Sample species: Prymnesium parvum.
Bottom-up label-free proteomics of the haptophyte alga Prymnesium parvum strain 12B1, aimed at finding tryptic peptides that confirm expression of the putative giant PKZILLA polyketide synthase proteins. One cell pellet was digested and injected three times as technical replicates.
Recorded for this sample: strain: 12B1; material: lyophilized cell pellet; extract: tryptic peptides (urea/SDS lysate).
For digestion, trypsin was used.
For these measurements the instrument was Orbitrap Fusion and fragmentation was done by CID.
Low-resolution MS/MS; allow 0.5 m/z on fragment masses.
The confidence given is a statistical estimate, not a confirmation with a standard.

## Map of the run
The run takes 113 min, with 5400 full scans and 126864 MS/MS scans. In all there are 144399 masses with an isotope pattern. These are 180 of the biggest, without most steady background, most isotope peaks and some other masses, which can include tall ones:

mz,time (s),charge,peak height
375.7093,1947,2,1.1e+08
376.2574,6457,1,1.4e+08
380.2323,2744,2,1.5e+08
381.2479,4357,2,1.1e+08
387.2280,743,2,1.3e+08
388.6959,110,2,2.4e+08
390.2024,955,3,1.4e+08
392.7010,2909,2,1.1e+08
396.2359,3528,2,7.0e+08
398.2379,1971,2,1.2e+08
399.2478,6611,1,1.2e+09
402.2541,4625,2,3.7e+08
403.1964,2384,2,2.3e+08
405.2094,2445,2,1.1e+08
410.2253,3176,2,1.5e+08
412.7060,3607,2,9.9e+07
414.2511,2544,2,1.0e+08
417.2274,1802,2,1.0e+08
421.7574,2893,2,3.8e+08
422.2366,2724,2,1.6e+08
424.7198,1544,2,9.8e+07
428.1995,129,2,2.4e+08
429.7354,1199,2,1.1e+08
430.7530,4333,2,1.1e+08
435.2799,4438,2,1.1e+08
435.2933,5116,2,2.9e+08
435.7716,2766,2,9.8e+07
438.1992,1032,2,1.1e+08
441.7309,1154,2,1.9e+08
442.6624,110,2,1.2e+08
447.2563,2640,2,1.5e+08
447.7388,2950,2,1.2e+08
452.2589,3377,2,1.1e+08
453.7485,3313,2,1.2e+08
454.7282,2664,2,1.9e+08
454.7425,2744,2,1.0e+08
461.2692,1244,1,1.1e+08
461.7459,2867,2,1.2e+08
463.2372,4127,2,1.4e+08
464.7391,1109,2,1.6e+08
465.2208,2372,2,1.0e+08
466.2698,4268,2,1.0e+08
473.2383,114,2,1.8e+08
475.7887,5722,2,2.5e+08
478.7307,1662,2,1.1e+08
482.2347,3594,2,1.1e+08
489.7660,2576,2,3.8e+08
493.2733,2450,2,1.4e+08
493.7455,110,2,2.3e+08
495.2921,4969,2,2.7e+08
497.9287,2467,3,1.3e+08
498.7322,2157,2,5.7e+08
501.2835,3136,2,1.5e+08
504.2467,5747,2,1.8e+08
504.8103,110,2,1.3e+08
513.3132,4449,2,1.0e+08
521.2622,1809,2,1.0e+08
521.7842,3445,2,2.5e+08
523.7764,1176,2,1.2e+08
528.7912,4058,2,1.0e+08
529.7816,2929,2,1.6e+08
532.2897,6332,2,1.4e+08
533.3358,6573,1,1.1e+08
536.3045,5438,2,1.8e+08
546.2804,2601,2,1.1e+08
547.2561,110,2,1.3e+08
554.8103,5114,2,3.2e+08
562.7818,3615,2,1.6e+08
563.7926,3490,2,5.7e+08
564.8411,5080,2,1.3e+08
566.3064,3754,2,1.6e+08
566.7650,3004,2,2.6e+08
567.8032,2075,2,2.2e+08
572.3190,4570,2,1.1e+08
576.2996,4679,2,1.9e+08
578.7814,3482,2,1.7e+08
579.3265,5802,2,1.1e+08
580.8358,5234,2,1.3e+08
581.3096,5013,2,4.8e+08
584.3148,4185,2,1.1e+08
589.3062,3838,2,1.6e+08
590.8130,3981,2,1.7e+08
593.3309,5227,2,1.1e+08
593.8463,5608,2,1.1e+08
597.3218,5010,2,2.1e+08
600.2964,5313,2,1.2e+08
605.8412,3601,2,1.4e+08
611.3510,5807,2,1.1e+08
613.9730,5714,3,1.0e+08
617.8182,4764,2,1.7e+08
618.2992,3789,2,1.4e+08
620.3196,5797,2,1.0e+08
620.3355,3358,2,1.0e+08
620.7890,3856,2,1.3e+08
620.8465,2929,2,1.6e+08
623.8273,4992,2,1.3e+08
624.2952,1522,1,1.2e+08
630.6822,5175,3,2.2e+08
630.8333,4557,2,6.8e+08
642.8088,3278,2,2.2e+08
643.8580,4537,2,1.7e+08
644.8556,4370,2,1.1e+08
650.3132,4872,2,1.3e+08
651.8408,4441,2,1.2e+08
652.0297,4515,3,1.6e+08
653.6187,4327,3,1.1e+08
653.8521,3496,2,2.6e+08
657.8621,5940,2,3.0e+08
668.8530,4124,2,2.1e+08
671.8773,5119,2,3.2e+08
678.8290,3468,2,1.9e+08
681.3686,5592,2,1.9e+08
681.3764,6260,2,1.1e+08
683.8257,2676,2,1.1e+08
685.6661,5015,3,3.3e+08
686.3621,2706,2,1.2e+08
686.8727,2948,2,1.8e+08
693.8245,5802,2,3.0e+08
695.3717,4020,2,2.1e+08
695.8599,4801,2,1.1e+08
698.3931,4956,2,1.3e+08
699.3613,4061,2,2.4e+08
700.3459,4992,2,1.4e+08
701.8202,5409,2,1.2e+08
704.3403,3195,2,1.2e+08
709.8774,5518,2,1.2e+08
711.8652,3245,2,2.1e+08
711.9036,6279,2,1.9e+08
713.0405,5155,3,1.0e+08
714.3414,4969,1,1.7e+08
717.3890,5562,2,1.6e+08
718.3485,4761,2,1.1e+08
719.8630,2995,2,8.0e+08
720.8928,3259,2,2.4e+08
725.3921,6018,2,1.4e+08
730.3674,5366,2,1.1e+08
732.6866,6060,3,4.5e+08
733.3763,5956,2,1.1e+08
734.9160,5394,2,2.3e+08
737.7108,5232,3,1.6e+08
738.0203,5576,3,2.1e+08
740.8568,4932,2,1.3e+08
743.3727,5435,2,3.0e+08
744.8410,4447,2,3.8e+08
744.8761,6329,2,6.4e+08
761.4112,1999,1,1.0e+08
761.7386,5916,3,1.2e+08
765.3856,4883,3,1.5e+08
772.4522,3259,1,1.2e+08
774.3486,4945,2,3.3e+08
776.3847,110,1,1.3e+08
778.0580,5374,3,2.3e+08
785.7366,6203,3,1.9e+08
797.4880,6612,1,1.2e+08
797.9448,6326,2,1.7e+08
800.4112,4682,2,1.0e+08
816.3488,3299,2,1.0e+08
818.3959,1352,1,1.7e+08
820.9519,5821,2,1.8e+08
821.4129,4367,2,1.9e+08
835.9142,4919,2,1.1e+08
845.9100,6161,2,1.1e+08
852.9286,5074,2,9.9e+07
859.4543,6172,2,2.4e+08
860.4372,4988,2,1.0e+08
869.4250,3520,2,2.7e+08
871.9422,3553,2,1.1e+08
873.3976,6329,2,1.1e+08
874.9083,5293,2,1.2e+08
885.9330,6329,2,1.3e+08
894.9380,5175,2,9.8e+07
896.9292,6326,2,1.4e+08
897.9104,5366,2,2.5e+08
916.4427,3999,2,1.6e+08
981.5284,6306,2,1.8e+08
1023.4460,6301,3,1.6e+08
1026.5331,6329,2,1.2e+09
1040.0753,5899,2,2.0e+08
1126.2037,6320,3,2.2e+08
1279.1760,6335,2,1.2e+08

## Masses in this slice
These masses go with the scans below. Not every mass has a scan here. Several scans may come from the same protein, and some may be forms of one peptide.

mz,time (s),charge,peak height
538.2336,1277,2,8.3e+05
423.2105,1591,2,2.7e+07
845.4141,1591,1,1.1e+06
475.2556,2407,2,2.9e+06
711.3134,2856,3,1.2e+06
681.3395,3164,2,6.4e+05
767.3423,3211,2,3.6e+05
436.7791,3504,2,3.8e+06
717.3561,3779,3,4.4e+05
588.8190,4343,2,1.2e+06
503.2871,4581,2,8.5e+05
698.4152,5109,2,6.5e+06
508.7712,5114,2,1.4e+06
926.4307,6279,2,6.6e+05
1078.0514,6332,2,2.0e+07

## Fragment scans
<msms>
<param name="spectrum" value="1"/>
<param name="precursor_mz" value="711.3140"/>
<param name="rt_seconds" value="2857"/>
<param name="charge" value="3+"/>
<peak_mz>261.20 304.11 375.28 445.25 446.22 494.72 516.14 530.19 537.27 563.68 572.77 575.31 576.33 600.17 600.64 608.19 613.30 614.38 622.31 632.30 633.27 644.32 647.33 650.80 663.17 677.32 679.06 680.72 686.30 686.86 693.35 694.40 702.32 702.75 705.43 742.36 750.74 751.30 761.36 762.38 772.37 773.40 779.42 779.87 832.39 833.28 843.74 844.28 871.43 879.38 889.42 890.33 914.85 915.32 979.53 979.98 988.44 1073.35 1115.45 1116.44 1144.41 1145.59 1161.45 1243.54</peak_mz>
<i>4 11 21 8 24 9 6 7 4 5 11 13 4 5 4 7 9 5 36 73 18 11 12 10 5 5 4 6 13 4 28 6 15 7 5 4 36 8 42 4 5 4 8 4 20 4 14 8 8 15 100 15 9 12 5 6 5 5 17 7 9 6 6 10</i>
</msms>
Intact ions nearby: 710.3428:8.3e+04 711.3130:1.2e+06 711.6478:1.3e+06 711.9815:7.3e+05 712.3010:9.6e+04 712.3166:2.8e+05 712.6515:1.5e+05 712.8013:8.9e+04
Identified fragments: 889.42 = y9, 632.30 = y6, 761.36 = y7, 622.31 = b13++, 750.74 = b16++, 446.22 = y4, 375.28 = y3, 832.39 = y8, 633.27 = y6 iso1, 890.33 = y9 iso1, 879.38 = b19++, 843.74 = b18++, 686.30 = b15++, 575.31 = y5, 915.32 = b20++, 572.77 = b12++, 644.32 = b6, 304.11 = y2, 1243.54 = b13, 650.80 = b14++, 613.30 = b13-H2O++, 494.72 = y10++, 1144.41 = b12, 445.25 = y9++, 871.43 = y9-H2O, 779.42 = b17++, 530.19 = y11++, 680.72 = y14++, 1145.59 = b12 iso1, 772.37 = b8, 1073.35 = b11, 979.53 = b21++, 677.32 = b15-H2O++, 988.44 = y10, 576.33 = y5 iso1, 833.28 = y8 iso1, 537.27 = b11++, 762.38 = y7 iso1
Sequence: KEGDDVGAEGDAVGAEGEAAER 99%

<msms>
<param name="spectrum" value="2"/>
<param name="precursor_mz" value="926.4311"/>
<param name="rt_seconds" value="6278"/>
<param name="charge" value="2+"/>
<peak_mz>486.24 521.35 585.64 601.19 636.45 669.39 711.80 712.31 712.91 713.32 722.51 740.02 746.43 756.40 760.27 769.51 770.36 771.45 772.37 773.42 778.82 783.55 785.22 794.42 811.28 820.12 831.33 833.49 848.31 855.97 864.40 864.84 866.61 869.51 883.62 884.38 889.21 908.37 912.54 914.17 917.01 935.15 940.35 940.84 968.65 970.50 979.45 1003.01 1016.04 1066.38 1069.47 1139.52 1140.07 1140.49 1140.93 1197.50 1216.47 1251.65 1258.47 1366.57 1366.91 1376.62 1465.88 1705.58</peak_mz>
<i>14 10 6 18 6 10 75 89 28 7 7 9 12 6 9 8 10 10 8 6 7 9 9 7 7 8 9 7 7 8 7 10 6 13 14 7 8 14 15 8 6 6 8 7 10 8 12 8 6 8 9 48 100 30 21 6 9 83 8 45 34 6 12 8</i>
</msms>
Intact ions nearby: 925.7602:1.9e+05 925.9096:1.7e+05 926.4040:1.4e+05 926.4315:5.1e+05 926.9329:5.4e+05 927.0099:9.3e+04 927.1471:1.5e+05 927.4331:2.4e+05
Identified fragments: 1251.65 = y11, 1366.57 = y12, 601.19 = b6, 912.54 = y8, 486.24 = b5, 1465.88 = y13, 521.35 = y5, 1069.47 = b10, 1216.47 = b11, 783.55 = y7, 1705.58 = b16, 940.35 = b9, 833.49 = y15++, 636.45 = y6
Sequence: GEAEVDPELEFDFGAVK 99%

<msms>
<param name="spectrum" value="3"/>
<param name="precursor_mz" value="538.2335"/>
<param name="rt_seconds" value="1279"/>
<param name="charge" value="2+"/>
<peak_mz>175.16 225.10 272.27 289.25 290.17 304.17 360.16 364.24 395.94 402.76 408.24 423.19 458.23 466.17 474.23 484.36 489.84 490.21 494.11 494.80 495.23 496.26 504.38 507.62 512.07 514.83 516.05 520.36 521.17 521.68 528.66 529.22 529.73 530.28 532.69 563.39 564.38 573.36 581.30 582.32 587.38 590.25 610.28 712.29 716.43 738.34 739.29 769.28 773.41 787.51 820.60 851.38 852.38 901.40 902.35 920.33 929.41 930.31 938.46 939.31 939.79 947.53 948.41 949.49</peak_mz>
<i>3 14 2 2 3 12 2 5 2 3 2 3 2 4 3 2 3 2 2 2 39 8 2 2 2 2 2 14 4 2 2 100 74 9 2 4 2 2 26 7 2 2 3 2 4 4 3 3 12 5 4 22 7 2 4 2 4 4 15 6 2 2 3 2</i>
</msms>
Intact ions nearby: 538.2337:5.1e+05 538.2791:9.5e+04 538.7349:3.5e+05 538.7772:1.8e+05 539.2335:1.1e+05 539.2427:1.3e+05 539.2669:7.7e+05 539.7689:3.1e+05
Identified fragments: 529.22 = p-H2O++, 495.23 = y4, 581.30 = b5, 851.38 = y7, 938.46 = y8, 225.10 = b2, 496.26 = y4 iso1, 582.32 = b5 iso1, 852.38 = y7 iso1, 939.31 = y8 iso1, 364.24 = y3, 929.41 = b8, 738.34 = y6, 610.28 = y5, 290.17 = y2-NH3, 769.28 = b7, 712.29 = b6, 289.25 = y2-H2O
Sequence: HSLQDMGC(cam)K 99%

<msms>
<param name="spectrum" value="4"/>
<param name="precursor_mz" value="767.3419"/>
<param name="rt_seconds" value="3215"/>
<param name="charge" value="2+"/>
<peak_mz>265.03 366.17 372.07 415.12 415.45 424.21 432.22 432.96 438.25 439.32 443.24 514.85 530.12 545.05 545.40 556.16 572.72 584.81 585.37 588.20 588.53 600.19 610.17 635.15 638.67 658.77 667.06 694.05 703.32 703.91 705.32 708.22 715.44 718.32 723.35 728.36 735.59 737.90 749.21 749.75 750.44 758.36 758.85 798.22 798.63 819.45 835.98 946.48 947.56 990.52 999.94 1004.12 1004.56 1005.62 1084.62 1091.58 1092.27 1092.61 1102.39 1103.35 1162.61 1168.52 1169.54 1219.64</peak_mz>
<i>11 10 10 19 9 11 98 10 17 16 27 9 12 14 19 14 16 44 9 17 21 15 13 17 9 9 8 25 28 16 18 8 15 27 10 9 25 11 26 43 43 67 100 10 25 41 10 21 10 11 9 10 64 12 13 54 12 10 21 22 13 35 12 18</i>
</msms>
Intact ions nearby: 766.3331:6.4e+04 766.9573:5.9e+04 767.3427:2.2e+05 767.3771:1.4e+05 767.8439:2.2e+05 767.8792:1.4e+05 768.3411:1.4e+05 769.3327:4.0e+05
Identified fragments: 432.22 = y4, 758.36 = p-H2O++, 1004.56 = y9, 1091.58 = y10, 819.45 = y7, 443.24 = b5, 1102.39 = b11, 545.40 = y5, 705.32 = y6, 1219.64 = y12, 715.44 = b8, 1162.61 = y11, 1084.62 = b11-H2O, 1005.62 = y9 iso1
Sequence: AGWGASGQNC(cam)IGAER 99%

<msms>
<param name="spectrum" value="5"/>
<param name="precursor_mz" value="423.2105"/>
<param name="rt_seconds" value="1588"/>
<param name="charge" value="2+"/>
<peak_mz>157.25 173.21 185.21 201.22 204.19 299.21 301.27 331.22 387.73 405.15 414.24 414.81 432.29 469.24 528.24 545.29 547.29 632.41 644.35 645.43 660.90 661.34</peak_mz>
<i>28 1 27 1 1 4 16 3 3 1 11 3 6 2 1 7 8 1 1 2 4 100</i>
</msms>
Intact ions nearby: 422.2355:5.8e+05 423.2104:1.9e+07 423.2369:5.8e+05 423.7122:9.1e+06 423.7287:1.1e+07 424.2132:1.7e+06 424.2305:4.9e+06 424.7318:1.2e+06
Identified fragments: 661.34 = y6, 157.25 = a2, 185.21 = b2, 301.27 = y3, 547.29 = y5, 545.29 = b5, 432.29 = y4, 299.21 = b3, 387.73 = y7++, 331.22 = y6++, 204.19 = y2, 528.24 = b5-NH3
Sequence: AINDMPGK 99%

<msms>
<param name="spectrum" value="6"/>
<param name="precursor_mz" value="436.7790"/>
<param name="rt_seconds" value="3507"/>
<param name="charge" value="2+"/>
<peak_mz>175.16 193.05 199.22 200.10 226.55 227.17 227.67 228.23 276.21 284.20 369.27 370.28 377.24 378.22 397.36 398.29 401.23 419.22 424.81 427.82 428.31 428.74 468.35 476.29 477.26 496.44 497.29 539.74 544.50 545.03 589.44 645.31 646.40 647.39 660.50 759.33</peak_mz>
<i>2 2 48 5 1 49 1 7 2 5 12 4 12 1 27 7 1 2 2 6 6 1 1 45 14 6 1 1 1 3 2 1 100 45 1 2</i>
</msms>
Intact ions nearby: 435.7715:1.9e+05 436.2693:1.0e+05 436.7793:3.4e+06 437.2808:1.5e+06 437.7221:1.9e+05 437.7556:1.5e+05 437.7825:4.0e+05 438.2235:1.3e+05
Identified fragments: 646.40 = y6, 227.17 = b2, 199.22 = a2, 647.39 = y6 iso1, 476.29 = y4, 397.36 = b4, 477.26 = y4 iso1, 377.24 = y3, 369.27 = a4, 398.29 = b4 iso1, 427.82 = p-H2O++, 496.44 = b5, 284.20 = b3, 589.44 = y5, 276.21 = y2, 175.16 = y1, 378.22 = y3 iso1, 497.29 = b5 iso1
Sequence: LIGIVTTR 99%

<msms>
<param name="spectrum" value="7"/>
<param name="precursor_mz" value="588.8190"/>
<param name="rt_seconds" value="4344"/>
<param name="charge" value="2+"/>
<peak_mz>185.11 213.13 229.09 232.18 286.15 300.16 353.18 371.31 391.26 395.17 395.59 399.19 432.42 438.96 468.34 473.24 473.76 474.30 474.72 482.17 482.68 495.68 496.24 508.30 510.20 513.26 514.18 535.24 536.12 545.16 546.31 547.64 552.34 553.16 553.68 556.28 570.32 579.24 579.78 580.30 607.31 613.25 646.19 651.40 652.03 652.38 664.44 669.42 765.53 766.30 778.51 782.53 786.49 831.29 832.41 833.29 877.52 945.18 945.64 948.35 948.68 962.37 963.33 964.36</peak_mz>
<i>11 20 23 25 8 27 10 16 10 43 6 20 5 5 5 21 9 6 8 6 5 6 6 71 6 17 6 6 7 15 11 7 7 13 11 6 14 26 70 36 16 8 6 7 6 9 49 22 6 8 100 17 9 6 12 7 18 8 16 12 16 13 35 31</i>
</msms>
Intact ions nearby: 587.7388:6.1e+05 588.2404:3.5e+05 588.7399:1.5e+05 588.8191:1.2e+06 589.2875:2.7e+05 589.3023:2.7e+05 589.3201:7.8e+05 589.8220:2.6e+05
Identified fragments: 778.51 = y7, 508.30 = y4, 579.78 = p-H2O++, 664.44 = y6, 395.17 = y3, 300.16 = b3, 232.18 = y2, 229.09 = b2, 669.42 = b7, 399.19 = b4, 877.52 = y8, 782.53 = b8, 513.26 = b5, 948.68 = y9, 607.31 = y5, 945.64 = b9, 371.31 = a4, 570.32 = b6, 652.38 = b7-NH3, 552.34 = b6-H2O, 651.40 = b7-H2O, 765.53 = b8-NH3, 496.24 = b5-NH3, 514.18 = b5 iso1
Sequence: IDAVNGVLYGR 99%

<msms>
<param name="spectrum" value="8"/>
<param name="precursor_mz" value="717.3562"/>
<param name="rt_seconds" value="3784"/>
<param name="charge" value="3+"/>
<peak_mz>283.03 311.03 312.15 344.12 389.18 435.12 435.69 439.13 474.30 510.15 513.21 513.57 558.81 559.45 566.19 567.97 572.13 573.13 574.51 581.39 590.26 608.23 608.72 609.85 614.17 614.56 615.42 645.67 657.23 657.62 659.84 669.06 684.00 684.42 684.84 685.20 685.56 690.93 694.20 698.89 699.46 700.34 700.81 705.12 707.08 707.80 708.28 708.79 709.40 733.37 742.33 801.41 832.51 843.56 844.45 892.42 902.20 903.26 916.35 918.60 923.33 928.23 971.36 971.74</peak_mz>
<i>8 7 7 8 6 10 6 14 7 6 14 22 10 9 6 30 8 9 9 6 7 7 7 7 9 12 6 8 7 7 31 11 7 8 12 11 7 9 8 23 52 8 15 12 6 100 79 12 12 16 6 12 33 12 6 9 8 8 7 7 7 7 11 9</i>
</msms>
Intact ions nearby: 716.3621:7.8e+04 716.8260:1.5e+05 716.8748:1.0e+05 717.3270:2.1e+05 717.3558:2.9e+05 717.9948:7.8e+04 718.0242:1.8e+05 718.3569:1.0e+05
Identified fragments: 832.51 = y7, 659.84 = b13++, 733.37 = y6, 573.13 = y5, 892.42 = b8, 283.03 = b5++, 474.30 = y4
Sequence: ENHPSVEVVGGNVVC(cam)VQQAK 90%

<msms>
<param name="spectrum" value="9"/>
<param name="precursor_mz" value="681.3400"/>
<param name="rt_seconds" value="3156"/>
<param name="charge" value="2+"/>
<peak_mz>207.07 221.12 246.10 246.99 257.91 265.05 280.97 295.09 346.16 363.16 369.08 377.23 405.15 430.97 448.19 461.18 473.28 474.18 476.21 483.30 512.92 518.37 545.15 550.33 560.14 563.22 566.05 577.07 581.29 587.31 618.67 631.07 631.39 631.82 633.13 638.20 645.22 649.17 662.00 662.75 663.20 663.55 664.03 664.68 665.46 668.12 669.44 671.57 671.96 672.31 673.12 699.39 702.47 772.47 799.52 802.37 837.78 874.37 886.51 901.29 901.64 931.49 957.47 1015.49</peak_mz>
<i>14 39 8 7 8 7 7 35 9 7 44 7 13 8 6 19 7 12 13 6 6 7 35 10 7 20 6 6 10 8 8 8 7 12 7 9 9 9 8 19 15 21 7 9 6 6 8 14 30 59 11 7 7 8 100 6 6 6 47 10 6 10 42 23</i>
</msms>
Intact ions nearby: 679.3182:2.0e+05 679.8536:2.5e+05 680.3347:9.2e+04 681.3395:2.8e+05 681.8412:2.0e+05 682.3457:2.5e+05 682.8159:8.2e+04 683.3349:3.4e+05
Identified fragments: 799.52 = y8, 672.31 = p-H2O++, 886.51 = y9, 957.47 = y10, 545.15 = b6-H2O, 563.22 = b6, 461.18 = y4, 405.15 = b4, 476.21 = b5, 581.29 = y12++, 901.29 = b10, 246.10 = y2, 377.23 = a4, 631.39 = y6, 702.47 = y7, 448.19 = a5, 802.37 = b9
Sequence: AEGFASPAAVQSAR 99%

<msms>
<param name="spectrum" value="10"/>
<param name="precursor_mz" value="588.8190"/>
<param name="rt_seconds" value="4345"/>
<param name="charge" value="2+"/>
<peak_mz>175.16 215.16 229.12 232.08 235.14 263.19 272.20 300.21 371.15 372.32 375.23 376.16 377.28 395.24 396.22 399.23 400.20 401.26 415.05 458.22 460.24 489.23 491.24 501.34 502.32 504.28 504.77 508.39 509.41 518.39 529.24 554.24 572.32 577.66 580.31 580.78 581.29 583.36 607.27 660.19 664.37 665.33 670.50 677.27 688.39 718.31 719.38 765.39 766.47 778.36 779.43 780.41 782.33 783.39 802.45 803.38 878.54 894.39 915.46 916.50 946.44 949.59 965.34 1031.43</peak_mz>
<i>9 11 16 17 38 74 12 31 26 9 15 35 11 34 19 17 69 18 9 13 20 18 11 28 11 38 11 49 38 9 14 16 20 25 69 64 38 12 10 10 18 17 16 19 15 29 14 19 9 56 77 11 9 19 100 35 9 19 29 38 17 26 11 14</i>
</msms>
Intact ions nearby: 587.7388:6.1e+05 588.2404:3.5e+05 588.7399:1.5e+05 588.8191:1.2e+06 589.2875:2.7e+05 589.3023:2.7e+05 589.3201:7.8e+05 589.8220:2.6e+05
Same precursor as scan 7 and at about the same time. Recurring here: scan 7's b4, b8, y2, y3, y4, y5, y6 and y7.
Identified fragments: 580.78 = p-NH3++, 778.36 = y7, 508.39 = y4, 395.24 = y3, 300.21 = b3, 765.39 = b8-NH3, 664.37 = y6, 232.08 = y2, 399.23 = b4, 229.12 = b2, 272.20 = a3, 215.16 = y2-NH3, 491.24 = y4-NH3, 607.27 = y5, 766.47 = b8-NH3 iso1, 782.33 = b8, 175.16 = y1
Sequence: IDAVNGVLYGR 99%

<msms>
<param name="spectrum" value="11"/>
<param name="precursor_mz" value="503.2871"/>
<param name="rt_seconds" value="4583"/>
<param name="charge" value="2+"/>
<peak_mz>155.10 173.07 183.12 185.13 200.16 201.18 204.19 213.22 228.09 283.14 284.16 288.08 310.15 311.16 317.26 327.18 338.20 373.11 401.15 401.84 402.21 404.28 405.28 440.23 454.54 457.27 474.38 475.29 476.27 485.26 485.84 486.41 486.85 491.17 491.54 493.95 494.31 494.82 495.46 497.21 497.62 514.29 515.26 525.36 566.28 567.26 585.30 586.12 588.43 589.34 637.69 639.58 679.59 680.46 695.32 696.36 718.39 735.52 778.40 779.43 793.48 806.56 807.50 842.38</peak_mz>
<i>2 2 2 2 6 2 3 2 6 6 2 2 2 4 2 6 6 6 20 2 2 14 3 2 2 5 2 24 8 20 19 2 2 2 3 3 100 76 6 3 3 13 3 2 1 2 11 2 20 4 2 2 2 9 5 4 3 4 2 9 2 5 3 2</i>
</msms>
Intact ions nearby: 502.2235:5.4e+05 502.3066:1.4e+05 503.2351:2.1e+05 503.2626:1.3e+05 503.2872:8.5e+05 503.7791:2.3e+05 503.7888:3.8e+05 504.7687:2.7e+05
Identified fragments: 494.31 = p-H2O++, 475.29 = y5, 401.15 = b4-NH3, 588.43 = y6, 404.28 = y4, 514.29 = b5-NH3, 585.30 = b6-NH3, 476.27 = y5 iso1, 200.16 = b2, 457.27 = y5-H2O, 806.56 = y8, 589.34 = y6 iso1, 735.52 = y7, 204.19 = y2, 515.26 = b5-NH3 iso1, 405.28 = y4 iso1, 718.39 = y7-NH3, 807.50 = y8 iso1, 317.26 = y3, 586.12 = b6-NH3 iso1
Sequence: QAAFLASLGK 99%

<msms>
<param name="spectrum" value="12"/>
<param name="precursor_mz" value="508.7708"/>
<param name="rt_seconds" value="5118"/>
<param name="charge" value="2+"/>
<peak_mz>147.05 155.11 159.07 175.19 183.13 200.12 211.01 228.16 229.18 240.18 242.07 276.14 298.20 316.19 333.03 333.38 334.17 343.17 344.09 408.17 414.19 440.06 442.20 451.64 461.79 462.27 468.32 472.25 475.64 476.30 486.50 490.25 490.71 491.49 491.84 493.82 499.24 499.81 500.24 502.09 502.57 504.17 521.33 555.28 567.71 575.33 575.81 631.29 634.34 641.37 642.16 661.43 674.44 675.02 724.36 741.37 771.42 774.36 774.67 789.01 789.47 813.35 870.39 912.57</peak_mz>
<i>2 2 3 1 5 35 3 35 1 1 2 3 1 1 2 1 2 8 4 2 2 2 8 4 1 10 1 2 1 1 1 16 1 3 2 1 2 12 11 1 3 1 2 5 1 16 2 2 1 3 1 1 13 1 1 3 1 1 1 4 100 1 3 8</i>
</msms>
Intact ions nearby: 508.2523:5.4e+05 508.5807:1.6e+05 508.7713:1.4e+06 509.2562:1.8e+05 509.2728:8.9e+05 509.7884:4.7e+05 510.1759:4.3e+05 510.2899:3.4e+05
Identified fragments: 789.47 = y6, 228.16 = b2, 200.12 = a2, 575.33 = y4, 674.44 = y5, 499.81 = p-H2O++, 462.27 = y3, 343.17 = b3, 442.20 = b4, 555.28 = b5, 276.14 = y2, 870.39 = b7, 211.01 = b2-NH3, 159.07 = Imm-W, 741.37 = b6
Sequence: NLDVLWEK 99%

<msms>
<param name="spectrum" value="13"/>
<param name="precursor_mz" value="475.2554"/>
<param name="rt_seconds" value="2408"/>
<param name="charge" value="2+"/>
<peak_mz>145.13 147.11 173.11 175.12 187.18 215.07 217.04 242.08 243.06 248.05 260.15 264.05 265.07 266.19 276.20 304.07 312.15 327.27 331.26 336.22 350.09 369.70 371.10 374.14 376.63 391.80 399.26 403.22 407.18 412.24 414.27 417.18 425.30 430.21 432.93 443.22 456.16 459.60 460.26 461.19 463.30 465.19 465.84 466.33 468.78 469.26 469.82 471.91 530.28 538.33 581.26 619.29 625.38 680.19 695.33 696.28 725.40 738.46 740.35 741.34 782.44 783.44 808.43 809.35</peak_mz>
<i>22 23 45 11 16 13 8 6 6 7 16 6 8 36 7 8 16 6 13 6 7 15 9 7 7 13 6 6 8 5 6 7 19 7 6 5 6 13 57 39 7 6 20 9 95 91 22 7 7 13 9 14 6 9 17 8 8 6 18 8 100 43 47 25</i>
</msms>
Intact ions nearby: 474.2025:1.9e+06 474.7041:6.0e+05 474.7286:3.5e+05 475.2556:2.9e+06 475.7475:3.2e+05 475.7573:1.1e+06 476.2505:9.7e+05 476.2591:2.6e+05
Identified fragments: no assignments
Sequence: no peptide assigned

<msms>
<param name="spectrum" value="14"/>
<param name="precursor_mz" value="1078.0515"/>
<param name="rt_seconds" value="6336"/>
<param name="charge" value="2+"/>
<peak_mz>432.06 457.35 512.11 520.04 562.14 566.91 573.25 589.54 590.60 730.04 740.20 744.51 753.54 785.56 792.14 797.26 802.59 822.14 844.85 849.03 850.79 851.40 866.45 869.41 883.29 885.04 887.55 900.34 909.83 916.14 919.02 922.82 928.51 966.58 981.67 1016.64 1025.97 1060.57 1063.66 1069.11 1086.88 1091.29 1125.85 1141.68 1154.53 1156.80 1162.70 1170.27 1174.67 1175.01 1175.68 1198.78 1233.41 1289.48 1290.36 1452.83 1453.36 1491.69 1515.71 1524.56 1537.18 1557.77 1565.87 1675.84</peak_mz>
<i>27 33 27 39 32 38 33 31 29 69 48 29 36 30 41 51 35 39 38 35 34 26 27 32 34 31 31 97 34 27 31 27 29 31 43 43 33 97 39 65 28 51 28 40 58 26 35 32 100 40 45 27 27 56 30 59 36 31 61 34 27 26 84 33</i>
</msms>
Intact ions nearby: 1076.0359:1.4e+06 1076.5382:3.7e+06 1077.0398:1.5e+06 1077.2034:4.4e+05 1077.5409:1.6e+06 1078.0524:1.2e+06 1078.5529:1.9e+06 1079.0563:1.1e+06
Identified fragments: 1174.67 = y11, 1565.87 = y14, 1069.11 = p-H2O++, 1452.83 = y13, 1289.48 = y12, 981.67 = b9, 1675.84 = b16, 573.25 = b6-NH3, 1290.36 = y12 iso1, 866.45 = b8, 1156.80 = y11-H2O
Sequence: YAINGALYDPLGLSNIFDAK 90%

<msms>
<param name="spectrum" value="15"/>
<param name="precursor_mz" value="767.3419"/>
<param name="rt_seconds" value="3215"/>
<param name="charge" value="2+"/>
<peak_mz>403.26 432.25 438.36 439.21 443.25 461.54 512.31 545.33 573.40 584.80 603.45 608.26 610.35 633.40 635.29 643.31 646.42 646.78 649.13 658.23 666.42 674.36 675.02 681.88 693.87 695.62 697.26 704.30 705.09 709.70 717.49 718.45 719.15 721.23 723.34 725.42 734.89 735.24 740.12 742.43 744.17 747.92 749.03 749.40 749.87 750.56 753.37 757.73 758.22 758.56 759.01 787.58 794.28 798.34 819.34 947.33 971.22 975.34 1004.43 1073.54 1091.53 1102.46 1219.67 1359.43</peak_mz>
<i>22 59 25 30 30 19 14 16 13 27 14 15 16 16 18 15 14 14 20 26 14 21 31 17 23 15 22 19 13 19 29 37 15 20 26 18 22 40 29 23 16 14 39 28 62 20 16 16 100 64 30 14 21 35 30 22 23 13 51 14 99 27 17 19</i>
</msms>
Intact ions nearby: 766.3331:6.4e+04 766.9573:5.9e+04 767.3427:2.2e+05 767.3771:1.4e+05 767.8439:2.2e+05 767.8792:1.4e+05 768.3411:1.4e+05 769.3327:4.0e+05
Same precursor as scan 4 and at about the same time. Shared peaks include scan 4's b5, b11, y4, y5, y7, y9, y10 and y12.
Identified fragments: 758.22 = p-H2O++, 1091.53 = y10, 432.25 = y4, 1004.43 = y9, 819.34 = y7, 443.25 = b5, 1102.46 = b11, 947.33 = y8, 697.26 = b8-H2O, 1219.67 = y12, 610.35 = y12++, 545.33 = y5, 512.31 = b6-H2O
Sequence: AGWGASGQNC(cam)IGAER 99%

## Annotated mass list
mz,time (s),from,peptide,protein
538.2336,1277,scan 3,HSLQDMGC(cam)K,Inosine-5'-monophosphate dehydrogenase (A0AB34KB32)
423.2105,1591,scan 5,AINDMPGK,Uncharacterized protein (A0AB34J0Z9)
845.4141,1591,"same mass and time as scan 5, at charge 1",AINDMPGK,Uncharacterized protein (A0AB34J0Z9)
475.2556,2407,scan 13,unassigned,-
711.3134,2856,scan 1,KEGDDVGAEGDAVGAEGEAAER,Eukaryotic translation initiation factor 5B (A0AB34JIY8)
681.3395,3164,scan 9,AEGFASPAAVQSAR,Eukaryotic translation initiation factor 5B (A0AB34JIY8)
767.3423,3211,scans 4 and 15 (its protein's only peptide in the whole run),AGWGASGQNC(cam)IGAER,Aldehyde dehydrogenase domain-containing protein (A0AB34KC73) (rests on one peptide)
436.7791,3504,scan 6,LIGIVTTR,Inosine-5'-monophosphate dehydrogenase (A0AB34KB32)
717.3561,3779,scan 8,ENHPSVEVVGGNVVC(cam)VQQAK,Inosine-5'-monophosphate dehydrogenase (A0AB34KB32)
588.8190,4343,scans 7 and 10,IDAVNGVLYGR,Eukaryotic translation initiation factor 5B (A0AB34JIY8)
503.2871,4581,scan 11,QAAFLASLGK,Eukaryotic translation initiation factor 5B (A0AB34JIY8)
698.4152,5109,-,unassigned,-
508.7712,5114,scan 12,NLDVLWEK,Inosine-5'-monophosphate dehydrogenase (A0AB34KB32)
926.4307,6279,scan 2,GEAEVDPELEFDFGAVK,Eukaryotic translation initiation factor 5B (A0AB34JIY8)
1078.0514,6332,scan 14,YAINGALYDPLGLSNIFDAK,Uncharacterized protein (A0AB34J0Z9)

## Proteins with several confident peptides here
- Scans 1, 2, 7, 9, 10 and 11: 5 peptides of Eukaryotic translation initiation factor 5B (AB1Y20_020931, A0AB34JIY8). These scans cover residues 553-566, 704-720, 1156-1165, 1191-1212 and 1914-1924 of its 1970 residues.
- Scans 3, 6, 8 and 12: 4 peptides of Inosine-5'-monophosphate dehydrogenase (AB1Y20_001131, A0AB34KB32). These scans cover residues 173-180, 307-326 and 479-495 of its 528 residues.
- Scans 5 and 14: 2 peptides of Uncharacterized protein (AB1Y20_005869, A0AB34J0Z9). These scans cover residues 30-57 of its 192 residues.